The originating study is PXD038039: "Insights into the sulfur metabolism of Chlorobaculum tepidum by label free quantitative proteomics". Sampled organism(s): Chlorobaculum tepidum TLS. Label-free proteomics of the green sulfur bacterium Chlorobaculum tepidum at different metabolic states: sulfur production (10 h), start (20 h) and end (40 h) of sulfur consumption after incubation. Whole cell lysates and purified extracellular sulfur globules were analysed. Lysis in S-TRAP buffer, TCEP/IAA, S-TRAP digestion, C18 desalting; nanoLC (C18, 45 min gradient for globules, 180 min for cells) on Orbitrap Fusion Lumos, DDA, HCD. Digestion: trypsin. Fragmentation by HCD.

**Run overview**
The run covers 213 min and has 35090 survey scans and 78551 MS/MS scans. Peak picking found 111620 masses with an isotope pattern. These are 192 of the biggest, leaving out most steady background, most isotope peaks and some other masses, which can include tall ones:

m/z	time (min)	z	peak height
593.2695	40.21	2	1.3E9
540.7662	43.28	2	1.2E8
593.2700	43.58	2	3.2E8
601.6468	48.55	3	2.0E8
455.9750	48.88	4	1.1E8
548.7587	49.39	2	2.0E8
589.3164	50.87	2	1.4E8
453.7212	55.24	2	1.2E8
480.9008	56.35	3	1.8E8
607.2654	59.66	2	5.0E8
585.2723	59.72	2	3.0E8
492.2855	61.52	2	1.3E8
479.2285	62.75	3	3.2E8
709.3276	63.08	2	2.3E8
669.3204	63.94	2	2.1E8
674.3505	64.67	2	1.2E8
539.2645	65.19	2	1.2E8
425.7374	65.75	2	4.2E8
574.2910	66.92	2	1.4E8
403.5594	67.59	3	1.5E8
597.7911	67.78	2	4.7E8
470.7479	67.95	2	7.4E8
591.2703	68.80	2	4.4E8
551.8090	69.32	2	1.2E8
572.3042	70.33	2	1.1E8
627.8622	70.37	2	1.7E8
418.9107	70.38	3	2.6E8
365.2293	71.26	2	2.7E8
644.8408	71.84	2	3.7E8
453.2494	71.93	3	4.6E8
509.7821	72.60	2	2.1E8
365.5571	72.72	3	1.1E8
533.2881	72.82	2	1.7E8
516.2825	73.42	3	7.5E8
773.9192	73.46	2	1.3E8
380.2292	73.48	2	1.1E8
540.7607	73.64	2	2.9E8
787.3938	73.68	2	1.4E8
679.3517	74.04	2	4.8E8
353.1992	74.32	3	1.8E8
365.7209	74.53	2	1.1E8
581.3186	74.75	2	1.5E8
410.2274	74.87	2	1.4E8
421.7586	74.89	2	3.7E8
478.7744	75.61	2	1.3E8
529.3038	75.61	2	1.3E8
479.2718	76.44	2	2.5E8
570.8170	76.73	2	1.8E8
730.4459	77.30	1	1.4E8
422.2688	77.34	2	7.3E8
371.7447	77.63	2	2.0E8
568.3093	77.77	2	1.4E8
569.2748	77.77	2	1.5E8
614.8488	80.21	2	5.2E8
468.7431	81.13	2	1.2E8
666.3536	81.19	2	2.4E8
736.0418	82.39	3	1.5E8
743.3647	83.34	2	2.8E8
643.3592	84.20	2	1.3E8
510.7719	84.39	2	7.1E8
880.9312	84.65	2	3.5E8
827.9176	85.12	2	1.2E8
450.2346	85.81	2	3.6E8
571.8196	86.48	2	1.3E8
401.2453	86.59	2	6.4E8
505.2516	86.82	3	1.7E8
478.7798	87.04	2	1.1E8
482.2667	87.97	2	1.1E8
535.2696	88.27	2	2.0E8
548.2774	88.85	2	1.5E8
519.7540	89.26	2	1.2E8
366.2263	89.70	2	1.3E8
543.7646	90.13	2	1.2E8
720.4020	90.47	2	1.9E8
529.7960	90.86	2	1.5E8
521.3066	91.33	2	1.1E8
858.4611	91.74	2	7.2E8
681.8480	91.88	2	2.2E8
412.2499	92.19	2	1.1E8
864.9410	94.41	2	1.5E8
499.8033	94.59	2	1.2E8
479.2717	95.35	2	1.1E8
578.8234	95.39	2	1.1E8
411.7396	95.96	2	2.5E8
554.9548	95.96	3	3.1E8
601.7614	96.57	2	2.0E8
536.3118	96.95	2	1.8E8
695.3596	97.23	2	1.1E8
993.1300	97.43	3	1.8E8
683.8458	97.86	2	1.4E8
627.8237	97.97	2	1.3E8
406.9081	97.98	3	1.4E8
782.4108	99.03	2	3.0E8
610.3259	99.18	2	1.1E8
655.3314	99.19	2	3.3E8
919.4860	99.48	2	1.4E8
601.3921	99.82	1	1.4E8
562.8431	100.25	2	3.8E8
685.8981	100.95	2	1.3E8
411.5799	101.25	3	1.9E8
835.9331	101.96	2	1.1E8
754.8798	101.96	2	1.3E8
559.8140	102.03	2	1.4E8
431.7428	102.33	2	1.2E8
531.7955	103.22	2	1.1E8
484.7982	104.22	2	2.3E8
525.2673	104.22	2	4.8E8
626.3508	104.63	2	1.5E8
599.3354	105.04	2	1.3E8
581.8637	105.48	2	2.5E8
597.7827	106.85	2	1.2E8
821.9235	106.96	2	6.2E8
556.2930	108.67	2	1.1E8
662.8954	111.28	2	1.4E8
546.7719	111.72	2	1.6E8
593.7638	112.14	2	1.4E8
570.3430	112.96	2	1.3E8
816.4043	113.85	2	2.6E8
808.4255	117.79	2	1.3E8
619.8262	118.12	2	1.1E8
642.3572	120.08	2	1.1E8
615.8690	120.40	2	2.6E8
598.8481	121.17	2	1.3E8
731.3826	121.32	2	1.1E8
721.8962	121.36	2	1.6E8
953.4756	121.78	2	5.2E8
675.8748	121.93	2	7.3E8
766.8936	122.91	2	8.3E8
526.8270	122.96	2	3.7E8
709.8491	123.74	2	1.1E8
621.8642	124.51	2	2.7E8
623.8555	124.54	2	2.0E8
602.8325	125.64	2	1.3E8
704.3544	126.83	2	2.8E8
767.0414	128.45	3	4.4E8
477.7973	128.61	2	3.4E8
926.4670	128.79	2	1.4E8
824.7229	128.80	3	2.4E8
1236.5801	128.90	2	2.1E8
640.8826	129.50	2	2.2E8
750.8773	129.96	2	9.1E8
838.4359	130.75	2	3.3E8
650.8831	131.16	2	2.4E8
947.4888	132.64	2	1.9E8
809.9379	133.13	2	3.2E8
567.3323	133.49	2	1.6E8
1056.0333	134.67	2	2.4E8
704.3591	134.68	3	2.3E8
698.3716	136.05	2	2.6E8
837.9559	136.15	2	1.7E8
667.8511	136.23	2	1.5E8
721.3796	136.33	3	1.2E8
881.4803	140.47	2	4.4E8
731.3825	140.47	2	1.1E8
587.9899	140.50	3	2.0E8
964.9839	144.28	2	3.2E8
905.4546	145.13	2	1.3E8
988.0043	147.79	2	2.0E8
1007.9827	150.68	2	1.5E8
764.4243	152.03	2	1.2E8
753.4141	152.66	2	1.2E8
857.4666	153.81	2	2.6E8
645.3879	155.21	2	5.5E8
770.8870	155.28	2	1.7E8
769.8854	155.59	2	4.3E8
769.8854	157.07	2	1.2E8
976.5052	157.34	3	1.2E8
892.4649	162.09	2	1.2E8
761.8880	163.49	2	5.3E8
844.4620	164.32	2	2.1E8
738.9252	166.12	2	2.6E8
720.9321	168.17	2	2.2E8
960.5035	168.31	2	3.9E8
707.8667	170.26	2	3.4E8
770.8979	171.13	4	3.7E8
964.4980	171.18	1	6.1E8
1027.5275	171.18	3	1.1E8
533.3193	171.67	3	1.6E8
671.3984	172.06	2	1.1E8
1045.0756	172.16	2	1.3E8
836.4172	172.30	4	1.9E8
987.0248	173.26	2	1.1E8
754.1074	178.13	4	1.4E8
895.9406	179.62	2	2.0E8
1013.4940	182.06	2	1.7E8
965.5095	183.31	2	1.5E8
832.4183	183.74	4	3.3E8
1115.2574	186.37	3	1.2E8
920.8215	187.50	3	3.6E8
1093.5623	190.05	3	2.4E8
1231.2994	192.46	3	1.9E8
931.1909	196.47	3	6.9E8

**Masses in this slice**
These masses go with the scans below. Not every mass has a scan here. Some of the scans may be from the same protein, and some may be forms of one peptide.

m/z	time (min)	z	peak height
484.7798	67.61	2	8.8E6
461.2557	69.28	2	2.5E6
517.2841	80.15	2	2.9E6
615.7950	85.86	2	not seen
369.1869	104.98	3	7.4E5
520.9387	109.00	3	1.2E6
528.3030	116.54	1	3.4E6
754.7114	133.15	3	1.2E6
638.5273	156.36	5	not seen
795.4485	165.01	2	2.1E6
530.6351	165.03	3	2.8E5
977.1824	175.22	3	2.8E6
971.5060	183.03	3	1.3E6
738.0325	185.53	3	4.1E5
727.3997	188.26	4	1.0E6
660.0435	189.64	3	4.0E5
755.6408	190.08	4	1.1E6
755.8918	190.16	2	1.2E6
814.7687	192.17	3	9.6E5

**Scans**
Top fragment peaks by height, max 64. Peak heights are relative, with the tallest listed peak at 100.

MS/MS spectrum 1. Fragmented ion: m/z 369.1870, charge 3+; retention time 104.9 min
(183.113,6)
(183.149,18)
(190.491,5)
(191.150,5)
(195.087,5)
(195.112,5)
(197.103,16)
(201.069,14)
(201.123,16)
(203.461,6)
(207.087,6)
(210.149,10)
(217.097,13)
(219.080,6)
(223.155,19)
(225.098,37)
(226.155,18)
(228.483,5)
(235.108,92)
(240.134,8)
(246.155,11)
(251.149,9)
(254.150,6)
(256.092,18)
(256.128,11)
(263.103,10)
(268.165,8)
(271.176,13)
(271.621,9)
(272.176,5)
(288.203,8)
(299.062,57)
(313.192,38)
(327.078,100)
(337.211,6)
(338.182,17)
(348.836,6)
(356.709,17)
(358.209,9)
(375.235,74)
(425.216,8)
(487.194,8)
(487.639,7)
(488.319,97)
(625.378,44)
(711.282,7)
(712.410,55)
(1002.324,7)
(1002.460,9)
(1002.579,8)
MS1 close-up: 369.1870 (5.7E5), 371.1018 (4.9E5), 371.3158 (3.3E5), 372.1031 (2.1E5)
Peak labels: a2 at 219.080; y2-17 at 271.176; y2 at 288.203; y5(2+) at 313.192; int SHI at 338.182; y6(2+) at 356.709; y3-17 at 358.209; y3 at 375.235; int SHIS at 425.216; int DFSH at 487.194; y4 at 488.319; y5 at 625.378; y6 at 712.410
Top candidate: MDFSHISIR (99%)
From: UvrABC system protein A (uvrA1, Q8KBU3)

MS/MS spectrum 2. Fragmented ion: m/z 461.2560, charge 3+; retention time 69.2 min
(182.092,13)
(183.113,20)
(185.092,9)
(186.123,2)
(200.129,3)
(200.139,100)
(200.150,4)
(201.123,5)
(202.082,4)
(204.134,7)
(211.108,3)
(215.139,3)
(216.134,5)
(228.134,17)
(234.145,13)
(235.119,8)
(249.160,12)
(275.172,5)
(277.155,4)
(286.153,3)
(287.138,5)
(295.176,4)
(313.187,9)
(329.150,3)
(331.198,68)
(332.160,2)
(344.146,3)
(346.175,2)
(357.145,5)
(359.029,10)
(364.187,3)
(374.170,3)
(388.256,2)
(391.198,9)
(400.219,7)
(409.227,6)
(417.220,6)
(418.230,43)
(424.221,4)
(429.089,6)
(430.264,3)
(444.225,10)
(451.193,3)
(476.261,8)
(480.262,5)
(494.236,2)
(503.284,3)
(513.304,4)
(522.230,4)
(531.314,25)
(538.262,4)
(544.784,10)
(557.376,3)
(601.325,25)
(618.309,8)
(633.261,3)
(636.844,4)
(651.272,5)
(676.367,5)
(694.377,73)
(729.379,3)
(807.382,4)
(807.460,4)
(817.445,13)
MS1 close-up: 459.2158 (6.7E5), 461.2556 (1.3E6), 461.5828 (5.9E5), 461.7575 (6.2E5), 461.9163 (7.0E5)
Peak labels: -
Top candidate: no reliable match
Seems to contain ions of: NLYLSPSK [z=2] - b2 at 228.134; y2 at 234.145; y3 at 331.198; b3 at 391.198; y4 at 418.230; y5 at 531.314; y6 at 694.377; y7 at 807.460

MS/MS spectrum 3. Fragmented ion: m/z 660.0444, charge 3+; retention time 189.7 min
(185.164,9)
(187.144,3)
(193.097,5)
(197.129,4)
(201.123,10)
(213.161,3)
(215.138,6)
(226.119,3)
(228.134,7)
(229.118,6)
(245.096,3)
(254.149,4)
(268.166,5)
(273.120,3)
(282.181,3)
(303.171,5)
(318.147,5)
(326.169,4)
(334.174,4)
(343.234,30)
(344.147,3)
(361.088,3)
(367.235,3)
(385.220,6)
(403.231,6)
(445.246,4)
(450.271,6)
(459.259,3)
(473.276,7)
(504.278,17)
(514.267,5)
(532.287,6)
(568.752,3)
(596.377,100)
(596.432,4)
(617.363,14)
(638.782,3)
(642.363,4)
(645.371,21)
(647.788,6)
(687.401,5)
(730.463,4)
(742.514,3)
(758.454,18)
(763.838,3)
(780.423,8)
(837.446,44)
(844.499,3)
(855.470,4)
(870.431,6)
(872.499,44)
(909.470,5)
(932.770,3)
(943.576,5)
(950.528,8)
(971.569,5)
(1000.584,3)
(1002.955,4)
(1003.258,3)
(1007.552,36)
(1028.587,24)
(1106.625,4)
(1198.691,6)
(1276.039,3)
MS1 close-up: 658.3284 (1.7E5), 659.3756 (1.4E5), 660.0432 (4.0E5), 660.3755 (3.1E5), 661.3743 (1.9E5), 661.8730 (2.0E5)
Peak labels: int LT-28 at 187.144; int LT-18 at 197.129; int LD-28 at 201.123; int LT at 215.138; int LN at 228.134; int LD at 229.118; y2-17 at 273.120; int LGY at 334.174; b3 at 385.220; y3 at 403.231; y4 at 504.278; b4 at 532.287; y5 at 617.363; b5 at 645.371; a6 at 730.463; b6 at 758.454; y6 at 780.423; y7 at 837.446; a7 at 844.499; b7-17 at 855.470; b7 at 872.499; a8 at 943.576; y8 at 950.528; b8 at 971.569; y9 at 1007.552; b9 at 1028.587; y10 at 1106.625; b11 at 1198.691
Top candidate: RLDFLLNVGLGYLTLDR (99%)
From: UvrABC system protein A (uvrA1, Q8KBU3)

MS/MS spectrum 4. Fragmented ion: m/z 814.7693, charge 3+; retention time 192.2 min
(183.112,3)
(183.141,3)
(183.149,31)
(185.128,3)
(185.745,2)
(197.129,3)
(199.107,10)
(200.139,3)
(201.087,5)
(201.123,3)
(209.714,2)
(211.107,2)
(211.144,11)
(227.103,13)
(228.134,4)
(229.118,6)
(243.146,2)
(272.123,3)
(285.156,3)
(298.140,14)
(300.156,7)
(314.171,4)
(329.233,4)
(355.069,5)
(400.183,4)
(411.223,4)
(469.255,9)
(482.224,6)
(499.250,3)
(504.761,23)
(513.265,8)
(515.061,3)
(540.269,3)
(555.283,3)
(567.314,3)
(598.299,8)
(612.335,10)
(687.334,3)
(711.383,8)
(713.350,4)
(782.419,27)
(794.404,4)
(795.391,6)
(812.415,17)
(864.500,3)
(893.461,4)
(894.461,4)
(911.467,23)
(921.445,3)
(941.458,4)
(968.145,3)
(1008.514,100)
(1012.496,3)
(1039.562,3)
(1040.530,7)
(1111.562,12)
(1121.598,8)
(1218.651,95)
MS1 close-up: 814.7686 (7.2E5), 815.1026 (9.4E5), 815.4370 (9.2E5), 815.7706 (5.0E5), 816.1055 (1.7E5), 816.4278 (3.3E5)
Peak labels: int LP-28 at 183.149; int IA at 185.128; int PE-28 at 199.107; int LN-28 at 200.139; int AE at 201.087; int EV-28 at 201.123; int EV-18 at 211.107; int LP at 211.144; int PE at 227.103; int LN at 228.134; int EV at 229.118; b3 at 272.123; int GLN at 285.156; int PEA at 298.140; int AEV at 300.156; int IAE at 314.171; int DGLN at 400.183; int EALP at 411.223; y3 at 469.255; b5-17 at 482.224; b5 at 499.250; y8(2+) at 504.761; int PEALE at 540.269; y4 at 598.299; b6 at 612.335; int PEALEF at 687.334; y5 at 711.383; y6 at 782.419; b8-18 at 794.404; b8-17 at 795.391; b8 at 812.415; b9-17 at 894.461; y8 at 1008.514; b10 at 1040.530; b11 at 1111.562; y9 at 1121.598; y10 at 1218.651
Top candidate: VDGLNIAEVEALPLPEALEFFR (99%)
From: UvrABC system protein A (uvrA1, Q8KBU3)

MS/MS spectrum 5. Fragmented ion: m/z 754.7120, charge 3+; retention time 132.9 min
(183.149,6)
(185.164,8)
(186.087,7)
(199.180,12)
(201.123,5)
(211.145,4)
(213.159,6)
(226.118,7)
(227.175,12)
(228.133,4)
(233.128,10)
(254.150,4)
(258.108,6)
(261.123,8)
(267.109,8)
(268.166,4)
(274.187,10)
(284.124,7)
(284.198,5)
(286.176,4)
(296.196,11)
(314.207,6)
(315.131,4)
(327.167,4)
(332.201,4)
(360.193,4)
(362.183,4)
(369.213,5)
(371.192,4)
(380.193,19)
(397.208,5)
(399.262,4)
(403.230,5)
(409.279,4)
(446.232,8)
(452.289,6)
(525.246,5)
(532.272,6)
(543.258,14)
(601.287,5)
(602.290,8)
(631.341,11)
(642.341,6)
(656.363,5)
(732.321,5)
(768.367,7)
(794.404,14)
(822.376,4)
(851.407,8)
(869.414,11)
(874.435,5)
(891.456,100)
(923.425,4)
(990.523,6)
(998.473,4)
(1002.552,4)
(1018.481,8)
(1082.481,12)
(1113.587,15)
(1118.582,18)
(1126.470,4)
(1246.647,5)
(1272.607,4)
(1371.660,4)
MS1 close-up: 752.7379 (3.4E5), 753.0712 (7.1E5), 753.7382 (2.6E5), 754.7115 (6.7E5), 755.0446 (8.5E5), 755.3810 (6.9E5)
Peak labels: int QG at 186.087; int PQ at 226.118; int GAV at 228.133; int YP-28 at 233.128; int YP at 261.123; b2 at 267.109; int AVP at 268.166; y2 at 274.187; int PQT at 327.167; int VPY at 360.193; b3-18 at 362.183; b3 at 380.193; y3 at 403.230; y7(2+) at 446.232; b4-18 at 525.246; y4 at 532.272; b4 at 543.258; b10(2+) at 601.287; int PQTFQ at 602.290; y5 at 631.341; b6 at 768.367; y6 at 794.404; b7-18 at 851.407; b7 at 869.414; y7-17 at 874.435; y7 at 891.456; y8 at 990.523; b8-18 at 998.473; y10 at 1118.582; y11 at 1246.647; b11 at 1272.607; b12 at 1371.660
Top candidate: EHLYPQTFQGAVPYVEEVR (99%)
From: UvrABC system protein A (uvrA1, Q8KBU3)

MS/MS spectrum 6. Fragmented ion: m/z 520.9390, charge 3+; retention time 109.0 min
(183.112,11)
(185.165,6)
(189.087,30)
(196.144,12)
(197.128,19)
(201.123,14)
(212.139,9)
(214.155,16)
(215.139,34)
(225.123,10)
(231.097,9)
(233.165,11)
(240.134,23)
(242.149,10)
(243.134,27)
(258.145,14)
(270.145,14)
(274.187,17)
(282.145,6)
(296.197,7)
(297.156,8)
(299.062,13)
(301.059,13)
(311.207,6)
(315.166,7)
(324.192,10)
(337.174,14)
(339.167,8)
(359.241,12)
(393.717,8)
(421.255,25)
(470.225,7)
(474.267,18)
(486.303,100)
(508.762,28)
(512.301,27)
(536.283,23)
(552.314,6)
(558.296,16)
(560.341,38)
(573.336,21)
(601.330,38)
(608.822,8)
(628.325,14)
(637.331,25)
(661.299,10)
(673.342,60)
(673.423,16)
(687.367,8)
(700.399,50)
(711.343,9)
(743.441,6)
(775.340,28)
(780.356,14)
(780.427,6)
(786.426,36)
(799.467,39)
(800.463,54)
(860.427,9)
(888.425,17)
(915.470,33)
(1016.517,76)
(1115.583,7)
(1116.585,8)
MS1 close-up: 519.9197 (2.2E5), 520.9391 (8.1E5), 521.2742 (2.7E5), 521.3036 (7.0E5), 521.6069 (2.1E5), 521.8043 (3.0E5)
Peak labels: b2 at 189.087; int TVG-18 at 240.134; int TVG at 258.145; b3-18 at 270.145; y2 at 274.187; y5(2+) at 337.174; y6(2+) at 393.717; y3 at 421.255; y8(2+) at 508.762; y4 at 536.283; y9(2+) at 558.296; y10(2+) at 608.822; b7-18 at 628.325; y11(2+) at 637.331; y5 at 673.342; y6 at 786.426; y7 at 915.470; y8 at 1016.517; y9 at 1115.583; y9+i at 1116.585
Top candidate: STVGTVTEIHDFVR (99%)
From: UvrABC system protein A (uvrA1, Q8KBU3)
Likely co-fragmented peptide: ELVVDPLTR [z=2] - b2 at 243.134; y4 at 486.303; y5 at 601.330; y6 at 700.399; y7 at 799.467

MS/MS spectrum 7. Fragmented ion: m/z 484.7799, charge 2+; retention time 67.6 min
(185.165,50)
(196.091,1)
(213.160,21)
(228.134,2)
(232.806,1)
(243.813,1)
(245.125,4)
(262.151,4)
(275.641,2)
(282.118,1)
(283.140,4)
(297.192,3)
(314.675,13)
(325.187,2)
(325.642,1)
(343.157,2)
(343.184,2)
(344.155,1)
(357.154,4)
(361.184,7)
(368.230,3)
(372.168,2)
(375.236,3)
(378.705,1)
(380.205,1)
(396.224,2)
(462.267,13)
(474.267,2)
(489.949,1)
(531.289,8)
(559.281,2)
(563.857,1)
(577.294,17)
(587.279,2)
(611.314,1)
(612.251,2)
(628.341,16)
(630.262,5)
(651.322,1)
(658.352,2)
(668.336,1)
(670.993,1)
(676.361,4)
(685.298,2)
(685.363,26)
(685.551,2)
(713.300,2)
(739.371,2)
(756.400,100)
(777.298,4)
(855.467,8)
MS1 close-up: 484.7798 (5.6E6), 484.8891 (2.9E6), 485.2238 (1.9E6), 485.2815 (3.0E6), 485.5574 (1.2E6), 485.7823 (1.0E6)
Peak labels: a2 at 185.165; b2 at 213.160; int VAG at 228.134; int AGPG at 283.140; y6(2+) at 314.675; int VAGP at 325.187; y7(2+) at 343.184; y3-17 at 344.155; y3 at 361.184; y8(2+) at 378.705; y4 at 474.267; y5 at 531.289; y6-17 at 611.314; y6 at 628.341; y7-17 at 668.336; y7 at 685.363; y8-17 at 739.371; y8 at 756.400; y9 at 855.467
Top candidate: LVAGPGIGER (99%)
From: UvrABC system protein A (uvrA1, Q8KBU3)
Likely co-fragmented peptide: FSHGGSGM[Oxidation]VDSISR [z=3] - y2 at 262.151; b3 at 372.168; y3 at 375.236; y4 at 462.267; y5 at 577.294; b7 at 630.262; y6 at 676.361; b8 at 777.298

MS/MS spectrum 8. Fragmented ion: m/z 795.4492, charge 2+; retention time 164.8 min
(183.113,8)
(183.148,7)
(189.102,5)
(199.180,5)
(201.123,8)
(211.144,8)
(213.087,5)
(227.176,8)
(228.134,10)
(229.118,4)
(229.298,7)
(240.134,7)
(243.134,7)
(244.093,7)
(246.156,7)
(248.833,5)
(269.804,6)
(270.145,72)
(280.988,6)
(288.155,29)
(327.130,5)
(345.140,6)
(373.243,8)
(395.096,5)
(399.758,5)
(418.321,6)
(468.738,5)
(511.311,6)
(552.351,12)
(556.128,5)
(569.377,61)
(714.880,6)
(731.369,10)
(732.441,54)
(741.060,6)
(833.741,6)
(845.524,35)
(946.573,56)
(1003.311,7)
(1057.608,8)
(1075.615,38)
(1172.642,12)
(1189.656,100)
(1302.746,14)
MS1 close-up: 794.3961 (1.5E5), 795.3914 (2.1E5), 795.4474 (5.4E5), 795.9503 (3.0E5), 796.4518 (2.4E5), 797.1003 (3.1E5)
Peak labels: int SL-18 at 183.113; int PL-28 at 183.148; int LI-28 at 199.180; int SL at 201.123; int PL at 211.144; int LI at 227.176; int IN at 228.134; int NE at 244.093; y2 at 246.156; b3-18 at 270.145; b3 at 288.155; int NET-18 at 327.130; int NET at 345.140; y5-17 at 552.351; y5 at 569.377; y6 at 732.441; y7 at 845.524; y8 at 946.573; y9-18 at 1057.608; y9 at 1075.615; y10-17 at 1172.642; y10 at 1189.656; y11 at 1302.746
Top candidate: SSLINETLYPLLAR (99%)
From: UvrABC system protein A (uvrA1, Q8KBU3)

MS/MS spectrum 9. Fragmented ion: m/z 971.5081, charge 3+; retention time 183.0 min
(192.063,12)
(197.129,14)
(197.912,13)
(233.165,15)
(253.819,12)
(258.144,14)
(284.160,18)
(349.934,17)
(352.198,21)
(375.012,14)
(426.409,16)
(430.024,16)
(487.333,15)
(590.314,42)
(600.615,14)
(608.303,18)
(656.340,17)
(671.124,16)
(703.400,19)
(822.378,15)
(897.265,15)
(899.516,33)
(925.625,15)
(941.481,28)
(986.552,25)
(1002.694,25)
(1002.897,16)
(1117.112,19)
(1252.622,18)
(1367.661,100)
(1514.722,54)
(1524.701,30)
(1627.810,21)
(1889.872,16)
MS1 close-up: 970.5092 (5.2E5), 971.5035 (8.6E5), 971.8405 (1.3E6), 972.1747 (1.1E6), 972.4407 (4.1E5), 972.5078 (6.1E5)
Peak labels: int PV at 197.129; y2-17 at 258.144; int SPV at 284.160; y6(2+) at 352.198; y5 at 590.314; b6 at 656.340; y6 at 703.400; y8 at 899.516; b8 at 941.481; y9 at 986.552; b11 at 1252.622; b12 at 1367.661; b13 at 1514.722; b14 at 1627.810
Top candidate: [Gln->pyro-Glu]-QFIGNIERPDVDFIEGLSPVISIDQK (90%)
From: UvrABC system protein A (uvrA1, Q8KBU3)

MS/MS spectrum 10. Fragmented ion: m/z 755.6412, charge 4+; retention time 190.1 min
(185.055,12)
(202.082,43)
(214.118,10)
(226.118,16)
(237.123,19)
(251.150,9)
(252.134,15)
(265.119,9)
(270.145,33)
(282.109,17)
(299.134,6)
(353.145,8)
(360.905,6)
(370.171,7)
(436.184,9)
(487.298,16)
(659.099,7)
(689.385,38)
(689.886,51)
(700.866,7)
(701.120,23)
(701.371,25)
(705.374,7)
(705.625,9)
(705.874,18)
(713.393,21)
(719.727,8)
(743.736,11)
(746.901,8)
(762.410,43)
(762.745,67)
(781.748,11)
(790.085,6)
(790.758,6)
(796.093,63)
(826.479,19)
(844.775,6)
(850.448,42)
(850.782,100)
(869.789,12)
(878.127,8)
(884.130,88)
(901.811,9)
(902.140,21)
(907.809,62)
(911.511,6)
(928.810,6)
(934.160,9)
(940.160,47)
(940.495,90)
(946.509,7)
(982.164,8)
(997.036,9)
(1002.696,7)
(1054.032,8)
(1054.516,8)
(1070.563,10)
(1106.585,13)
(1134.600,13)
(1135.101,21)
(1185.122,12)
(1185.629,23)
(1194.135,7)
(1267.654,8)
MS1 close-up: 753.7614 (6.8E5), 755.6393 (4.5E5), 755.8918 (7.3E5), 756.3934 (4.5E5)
Peak labels: b2-17 at 185.055; b2 at 202.082; int TY-28 at 237.123; int PAT-18 at 252.134; int TY at 265.119; int PAT at 270.145; b3-17 at 282.109; b3 at 299.134; b4-17 at 353.145; b4 at 370.171; y4 at 487.298; y11(2+) at 689.385; y11(2+)+i at 689.886; y24(4+) at 705.374; y24(4+)+i at 705.625; y24(4+)+2i at 705.874; y6 at 713.393; y17(3+) at 719.727; y12(2+) at 746.901; y19(3+) at 762.410; y19(3+)+i at 762.745; y20(3+) at 796.093; y7 at 826.479; y21(3+) at 850.448; y21(3+)+i at 850.782; y22(3+) at 884.130; y23(3+) at 907.809; y24(3+) at 940.160; y24(3+)+i at 940.495; y15-17(2+) at 946.509; y16-17(2+) at 997.036; y17-17(2+) at 1070.563; y19-17(2+) at 1134.600; y19-17(2+)+i at 1135.101; y20-17(2+) at 1185.122; y20-17(2+)+i at 1185.629
Top candidate: SNPATYTGAFTFIRDFFTRLPEAQIR (90%)
From: UvrABC system protein A (uvrA1, Q8KBU3)

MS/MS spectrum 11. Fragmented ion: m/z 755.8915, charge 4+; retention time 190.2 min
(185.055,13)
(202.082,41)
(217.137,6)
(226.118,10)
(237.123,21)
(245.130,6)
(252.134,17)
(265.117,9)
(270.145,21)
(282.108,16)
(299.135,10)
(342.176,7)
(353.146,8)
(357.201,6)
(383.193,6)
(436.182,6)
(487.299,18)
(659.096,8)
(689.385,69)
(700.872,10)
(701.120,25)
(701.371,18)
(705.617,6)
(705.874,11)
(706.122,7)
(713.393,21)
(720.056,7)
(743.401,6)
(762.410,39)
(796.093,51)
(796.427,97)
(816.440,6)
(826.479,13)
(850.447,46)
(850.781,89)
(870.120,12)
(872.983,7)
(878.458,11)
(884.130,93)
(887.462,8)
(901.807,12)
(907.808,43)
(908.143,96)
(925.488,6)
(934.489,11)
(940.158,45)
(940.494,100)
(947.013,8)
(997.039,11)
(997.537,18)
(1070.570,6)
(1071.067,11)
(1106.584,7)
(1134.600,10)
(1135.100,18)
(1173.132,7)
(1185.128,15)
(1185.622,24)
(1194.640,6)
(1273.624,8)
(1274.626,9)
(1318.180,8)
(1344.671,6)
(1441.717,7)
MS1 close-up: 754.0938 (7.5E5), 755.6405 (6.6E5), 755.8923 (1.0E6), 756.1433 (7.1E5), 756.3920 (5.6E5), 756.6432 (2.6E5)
Peak labels: b2-17 at 185.055; b2 at 202.082; int TY-28 at 237.123; int PAT-18 at 252.134; int TY at 265.117; int PAT at 270.145; b3-17 at 282.108; b3 at 299.135; b4-17 at 353.146; y6(2+) at 357.201; y4 at 487.299; y11(2+) at 689.385; y6 at 713.393; y18(3+) at 743.401; y19(3+) at 762.410; y20(3+) at 796.093; y20(3+)+i at 796.427; y13-17(2+) at 816.440; y7 at 826.479; y21(3+) at 850.447; y21(3+)+i at 850.781; y14-17(2+) at 872.983; y22(3+) at 884.130; y23(3+) at 907.808; y23(3+)+i at 908.143; y24(3+) at 940.158; y24(3+)+i at 940.494; y16-17(2+) at 997.039; y16-17(2+)+i at 997.537; y17-17(2+) at 1070.570; y17-17(2+)+i at 1071.067; y19-17(2+) at 1134.600; y19-17(2+)+i at 1135.100; y20-17(2+) at 1185.128; y20-17(2+)+i at 1185.622
Top candidate: SNPATYTGAFTFIRDFFTRLPEAQIR at M+1 (90%)
From: UvrABC system protein A (uvrA1, Q8KBU3)

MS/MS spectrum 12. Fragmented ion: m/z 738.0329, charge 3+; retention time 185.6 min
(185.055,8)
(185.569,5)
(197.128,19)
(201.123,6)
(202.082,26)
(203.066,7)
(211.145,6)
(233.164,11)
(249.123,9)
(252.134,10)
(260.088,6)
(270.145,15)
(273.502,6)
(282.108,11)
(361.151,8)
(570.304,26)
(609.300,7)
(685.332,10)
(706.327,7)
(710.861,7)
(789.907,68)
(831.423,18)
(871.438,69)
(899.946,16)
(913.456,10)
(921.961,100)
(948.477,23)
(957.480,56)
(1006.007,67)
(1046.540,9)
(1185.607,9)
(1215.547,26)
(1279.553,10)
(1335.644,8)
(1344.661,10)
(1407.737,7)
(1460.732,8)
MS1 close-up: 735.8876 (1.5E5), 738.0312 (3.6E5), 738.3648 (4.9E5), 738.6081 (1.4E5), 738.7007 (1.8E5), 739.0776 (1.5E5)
Peak labels: b2-17 at 185.055; b2 at 202.082; int FT at 249.123; int PAT-18 at 252.134; int PAT at 270.145; b3-17 at 282.108; y4 at 570.304; y5 at 685.332; y13(2+) at 789.907; y14(2+) at 871.438; y15-17(2+) at 913.456; y15(2+) at 921.961; y16-18(2+) at 948.477; y16(2+) at 957.480; y17(2+) at 1006.007; y9-17 at 1185.607; y12-17 at 1460.732
Top candidate: SNPATYTGAFTFIRDFFTR (90%)
From: UvrABC system protein A (uvrA1, Q8KBU3)

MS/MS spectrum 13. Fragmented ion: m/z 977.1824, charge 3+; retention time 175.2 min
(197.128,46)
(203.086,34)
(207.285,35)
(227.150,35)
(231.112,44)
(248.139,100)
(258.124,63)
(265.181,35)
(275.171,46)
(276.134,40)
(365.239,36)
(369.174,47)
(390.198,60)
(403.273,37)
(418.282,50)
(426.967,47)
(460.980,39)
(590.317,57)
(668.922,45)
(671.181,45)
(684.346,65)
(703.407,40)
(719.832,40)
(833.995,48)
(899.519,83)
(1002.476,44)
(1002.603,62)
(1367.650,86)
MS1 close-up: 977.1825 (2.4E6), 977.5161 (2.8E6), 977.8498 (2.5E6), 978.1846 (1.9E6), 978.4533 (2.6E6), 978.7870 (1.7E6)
Peak labels: int PV at 197.128; a2 at 248.139; b2-18 at 258.124; y2 at 275.171; b2 at 276.134; y3 at 390.198; y5 at 590.317; y8 at 899.519; b12-17 at 1367.650
Top candidate: QFIGNIERPDVDFIEGLSPVISIDQK (60%)
From: UvrABC system protein A (uvrA1, Q8KBU3), if the peptide is right

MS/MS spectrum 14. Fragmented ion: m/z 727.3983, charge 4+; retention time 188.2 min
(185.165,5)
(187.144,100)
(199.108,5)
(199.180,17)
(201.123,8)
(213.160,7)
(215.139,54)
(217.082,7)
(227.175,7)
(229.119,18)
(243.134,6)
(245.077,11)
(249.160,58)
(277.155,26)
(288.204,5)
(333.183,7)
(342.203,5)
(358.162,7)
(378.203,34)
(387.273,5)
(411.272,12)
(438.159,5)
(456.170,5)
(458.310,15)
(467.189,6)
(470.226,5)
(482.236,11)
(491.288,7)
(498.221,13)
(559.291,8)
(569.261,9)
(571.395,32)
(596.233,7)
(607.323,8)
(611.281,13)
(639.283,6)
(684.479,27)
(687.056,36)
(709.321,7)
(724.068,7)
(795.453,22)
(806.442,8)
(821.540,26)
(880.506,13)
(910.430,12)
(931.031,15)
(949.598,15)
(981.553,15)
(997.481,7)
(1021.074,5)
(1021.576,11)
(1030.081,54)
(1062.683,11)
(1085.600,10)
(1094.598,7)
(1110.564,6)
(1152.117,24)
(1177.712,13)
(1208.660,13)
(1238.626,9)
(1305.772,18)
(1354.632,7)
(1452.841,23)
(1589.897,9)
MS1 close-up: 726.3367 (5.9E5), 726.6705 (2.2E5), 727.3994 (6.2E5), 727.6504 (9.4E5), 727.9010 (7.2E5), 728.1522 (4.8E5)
Peak labels: int VL-28 at 185.165; a2 at 187.144; int PT at 199.108; int IL-28 at 199.180; int LD-28 at 201.123; int VL at 213.160; b2 at 215.139; int DE-28 at 217.082; int IL at 227.175; int LD at 229.119; int DE at 245.077; int LY-28 at 249.160; int LY at 277.155; y2 at 288.204; int ILD at 342.203; int LDE at 358.162; b3 at 378.203; y3 at 387.273; y7(2+) at 411.272; y4 at 458.310; b4 at 491.288; y5 at 571.395; int PTTGLH at 607.323; y6 at 684.479; y18(3+) at 687.056; y13(2+) at 795.453; y7 at 821.540; y15(2+) at 880.506; y16(2+) at 931.031; y8 at 949.598; y17(2+) at 981.553; y18-18(2+) at 1021.074; y18-17(2+) at 1021.576; y18(2+) at 1030.081; y9 at 1062.683; y19-18(2+) at 1085.600; y19(2+) at 1094.598; y20(2+) at 1152.117; y10 at 1177.712; y21(2+) at 1208.660; y11 at 1305.772; y12 at 1452.841; y13 at 1589.897
Top candidate: TLYILDEPTTGLHFQDIQHLLAVLR (99%)
From: UvrABC system protein A (uvrA1, Q8KBU3)

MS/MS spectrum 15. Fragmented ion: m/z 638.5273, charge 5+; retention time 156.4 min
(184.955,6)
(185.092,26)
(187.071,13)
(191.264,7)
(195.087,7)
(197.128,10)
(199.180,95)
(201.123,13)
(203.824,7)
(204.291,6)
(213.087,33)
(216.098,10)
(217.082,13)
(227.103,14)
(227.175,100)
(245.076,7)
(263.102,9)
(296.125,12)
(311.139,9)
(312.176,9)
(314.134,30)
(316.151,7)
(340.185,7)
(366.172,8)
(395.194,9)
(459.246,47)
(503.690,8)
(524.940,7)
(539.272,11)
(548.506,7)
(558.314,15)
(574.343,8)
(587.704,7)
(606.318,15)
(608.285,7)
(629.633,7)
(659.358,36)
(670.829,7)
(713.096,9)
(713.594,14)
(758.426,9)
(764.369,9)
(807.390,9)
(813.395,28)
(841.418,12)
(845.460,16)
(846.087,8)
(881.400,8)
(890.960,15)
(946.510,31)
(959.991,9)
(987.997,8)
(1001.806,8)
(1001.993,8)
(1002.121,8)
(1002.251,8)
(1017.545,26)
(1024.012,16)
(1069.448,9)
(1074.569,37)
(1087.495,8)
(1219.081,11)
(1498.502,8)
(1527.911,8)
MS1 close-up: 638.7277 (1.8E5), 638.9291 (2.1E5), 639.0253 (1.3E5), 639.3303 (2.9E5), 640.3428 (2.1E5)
Peak labels: int PD-28 at 185.092; int GH at 195.087; a2 at 199.180; int TV at 201.123; int PD at 213.087; int DT at 217.082; b2 at 227.175; int DE at 245.076; int FD at 263.102; int PDT-18 at 296.125; y2 at 312.176; int PDT at 314.134; int DTV at 316.151; y3 at 459.246; y4 at 558.314; y11(2+) at 606.318; y5 at 659.358; y6 at 758.426; y15(2+) at 841.418; y7 at 845.460; y23(3+) at 846.087; y16(2+) at 890.960; y8 at 946.510; y18(2+) at 987.997; y9 at 1017.545; y10 at 1074.569; y22(2+) at 1219.081
Top candidate: ILLPDTVFDEAGHVENINHGATSVTVFHR (99%)
From: DUF4905 domain-containing protein (CT1636, Q8KBZ4)

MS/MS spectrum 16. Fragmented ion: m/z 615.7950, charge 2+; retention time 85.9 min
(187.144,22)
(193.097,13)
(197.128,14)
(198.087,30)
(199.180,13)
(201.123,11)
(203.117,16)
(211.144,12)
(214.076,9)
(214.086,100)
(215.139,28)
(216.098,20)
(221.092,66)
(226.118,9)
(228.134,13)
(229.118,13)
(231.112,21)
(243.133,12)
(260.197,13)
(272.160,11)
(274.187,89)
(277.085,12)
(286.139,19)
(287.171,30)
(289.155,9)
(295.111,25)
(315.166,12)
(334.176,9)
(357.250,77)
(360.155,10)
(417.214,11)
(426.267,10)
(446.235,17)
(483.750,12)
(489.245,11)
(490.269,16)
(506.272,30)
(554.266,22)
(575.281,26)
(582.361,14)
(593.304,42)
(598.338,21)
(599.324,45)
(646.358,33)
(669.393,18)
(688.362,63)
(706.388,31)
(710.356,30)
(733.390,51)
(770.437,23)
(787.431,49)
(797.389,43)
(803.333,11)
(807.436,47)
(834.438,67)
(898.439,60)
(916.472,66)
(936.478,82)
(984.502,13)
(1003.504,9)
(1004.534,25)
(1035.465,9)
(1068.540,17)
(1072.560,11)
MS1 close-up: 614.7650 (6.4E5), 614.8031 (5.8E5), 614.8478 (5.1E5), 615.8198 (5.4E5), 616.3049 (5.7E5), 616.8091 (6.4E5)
Peak labels: b2-64 at 231.112; b2 at 295.111; b3-64 at 360.155; y4-17 at 489.245; y4 at 506.272; y5 at 593.304; y6 at 706.388; y7 at 807.436; y8 at 936.478
Top candidate: FM[Oxidation]ETLSPYAR (99%)
From: UvrABC system protein A (uvrA1, Q8KBU3)
Likely co-fragmented peptide: ASGVEVIEGDVR [z=2] - b3 at 216.098; y2 at 274.187; b4 at 315.166; y4 at 446.235; y5 at 575.281; y6 at 688.362; y7 at 787.431; y8 at 916.472; y10 at 1072.560

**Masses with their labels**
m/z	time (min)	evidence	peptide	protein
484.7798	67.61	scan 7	LVAGPGIGER	uvrA1
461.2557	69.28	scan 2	not assigned	-
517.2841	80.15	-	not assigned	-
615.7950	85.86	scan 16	FM[Oxidation]ETLSPYAR	uvrA1
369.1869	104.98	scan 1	MDFSHISIR	uvrA1
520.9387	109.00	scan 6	STVGTVTEIHDFVR	uvrA1
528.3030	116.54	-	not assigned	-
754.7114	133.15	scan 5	EHLYPQTFQGAVPYVEEVR	uvrA1
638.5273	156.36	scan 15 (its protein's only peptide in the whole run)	ILLPDTVFDEAGHVENINHGATSVTVFHR	DUF4905 domain-containing protein (Q8KBZ4) (rests on one peptide)
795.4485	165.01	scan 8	SSLINETLYPLLAR	uvrA1
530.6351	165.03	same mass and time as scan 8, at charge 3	SSLINETLYPLLAR	uvrA1
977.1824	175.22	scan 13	QFIGNIERPDVDFIEGLSPVISIDQK (uncertain)	uvrA1, if the peptide is right
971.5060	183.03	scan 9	[Gln->pyro-Glu]-QFIGNIERPDVDFIEGLSPVISIDQK	uvrA1
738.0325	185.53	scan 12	SNPATYTGAFTFIRDFFTR	uvrA1
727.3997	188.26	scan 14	TLYILDEPTTGLHFQDIQHLLAVLR	uvrA1
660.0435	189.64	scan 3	RLDFLLNVGLGYLTLDR	uvrA1
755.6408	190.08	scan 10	SNPATYTGAFTFIRDFFTRLPEAQIR	uvrA1
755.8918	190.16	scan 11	SNPATYTGAFTFIRDFFTRLPEAQIR at M+1	uvrA1
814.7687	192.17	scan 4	VDGLNIAEVEALPLPEALEFFR	uvrA1

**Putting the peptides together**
- Scans 1, 3, 4, 5, 6, 7, 8, 9, 10, 11, 12, 14 and 16: 12 peptides of UvrABC system protein A (uvrA1, Q8KBU3). These scans cover residues 1-9, 55-90, 98-111, 209-218, 370-388, 426-447, 471-487, 650-663, 701-726 and 854-878 of its 950 residues. Scan 13 may belong here too.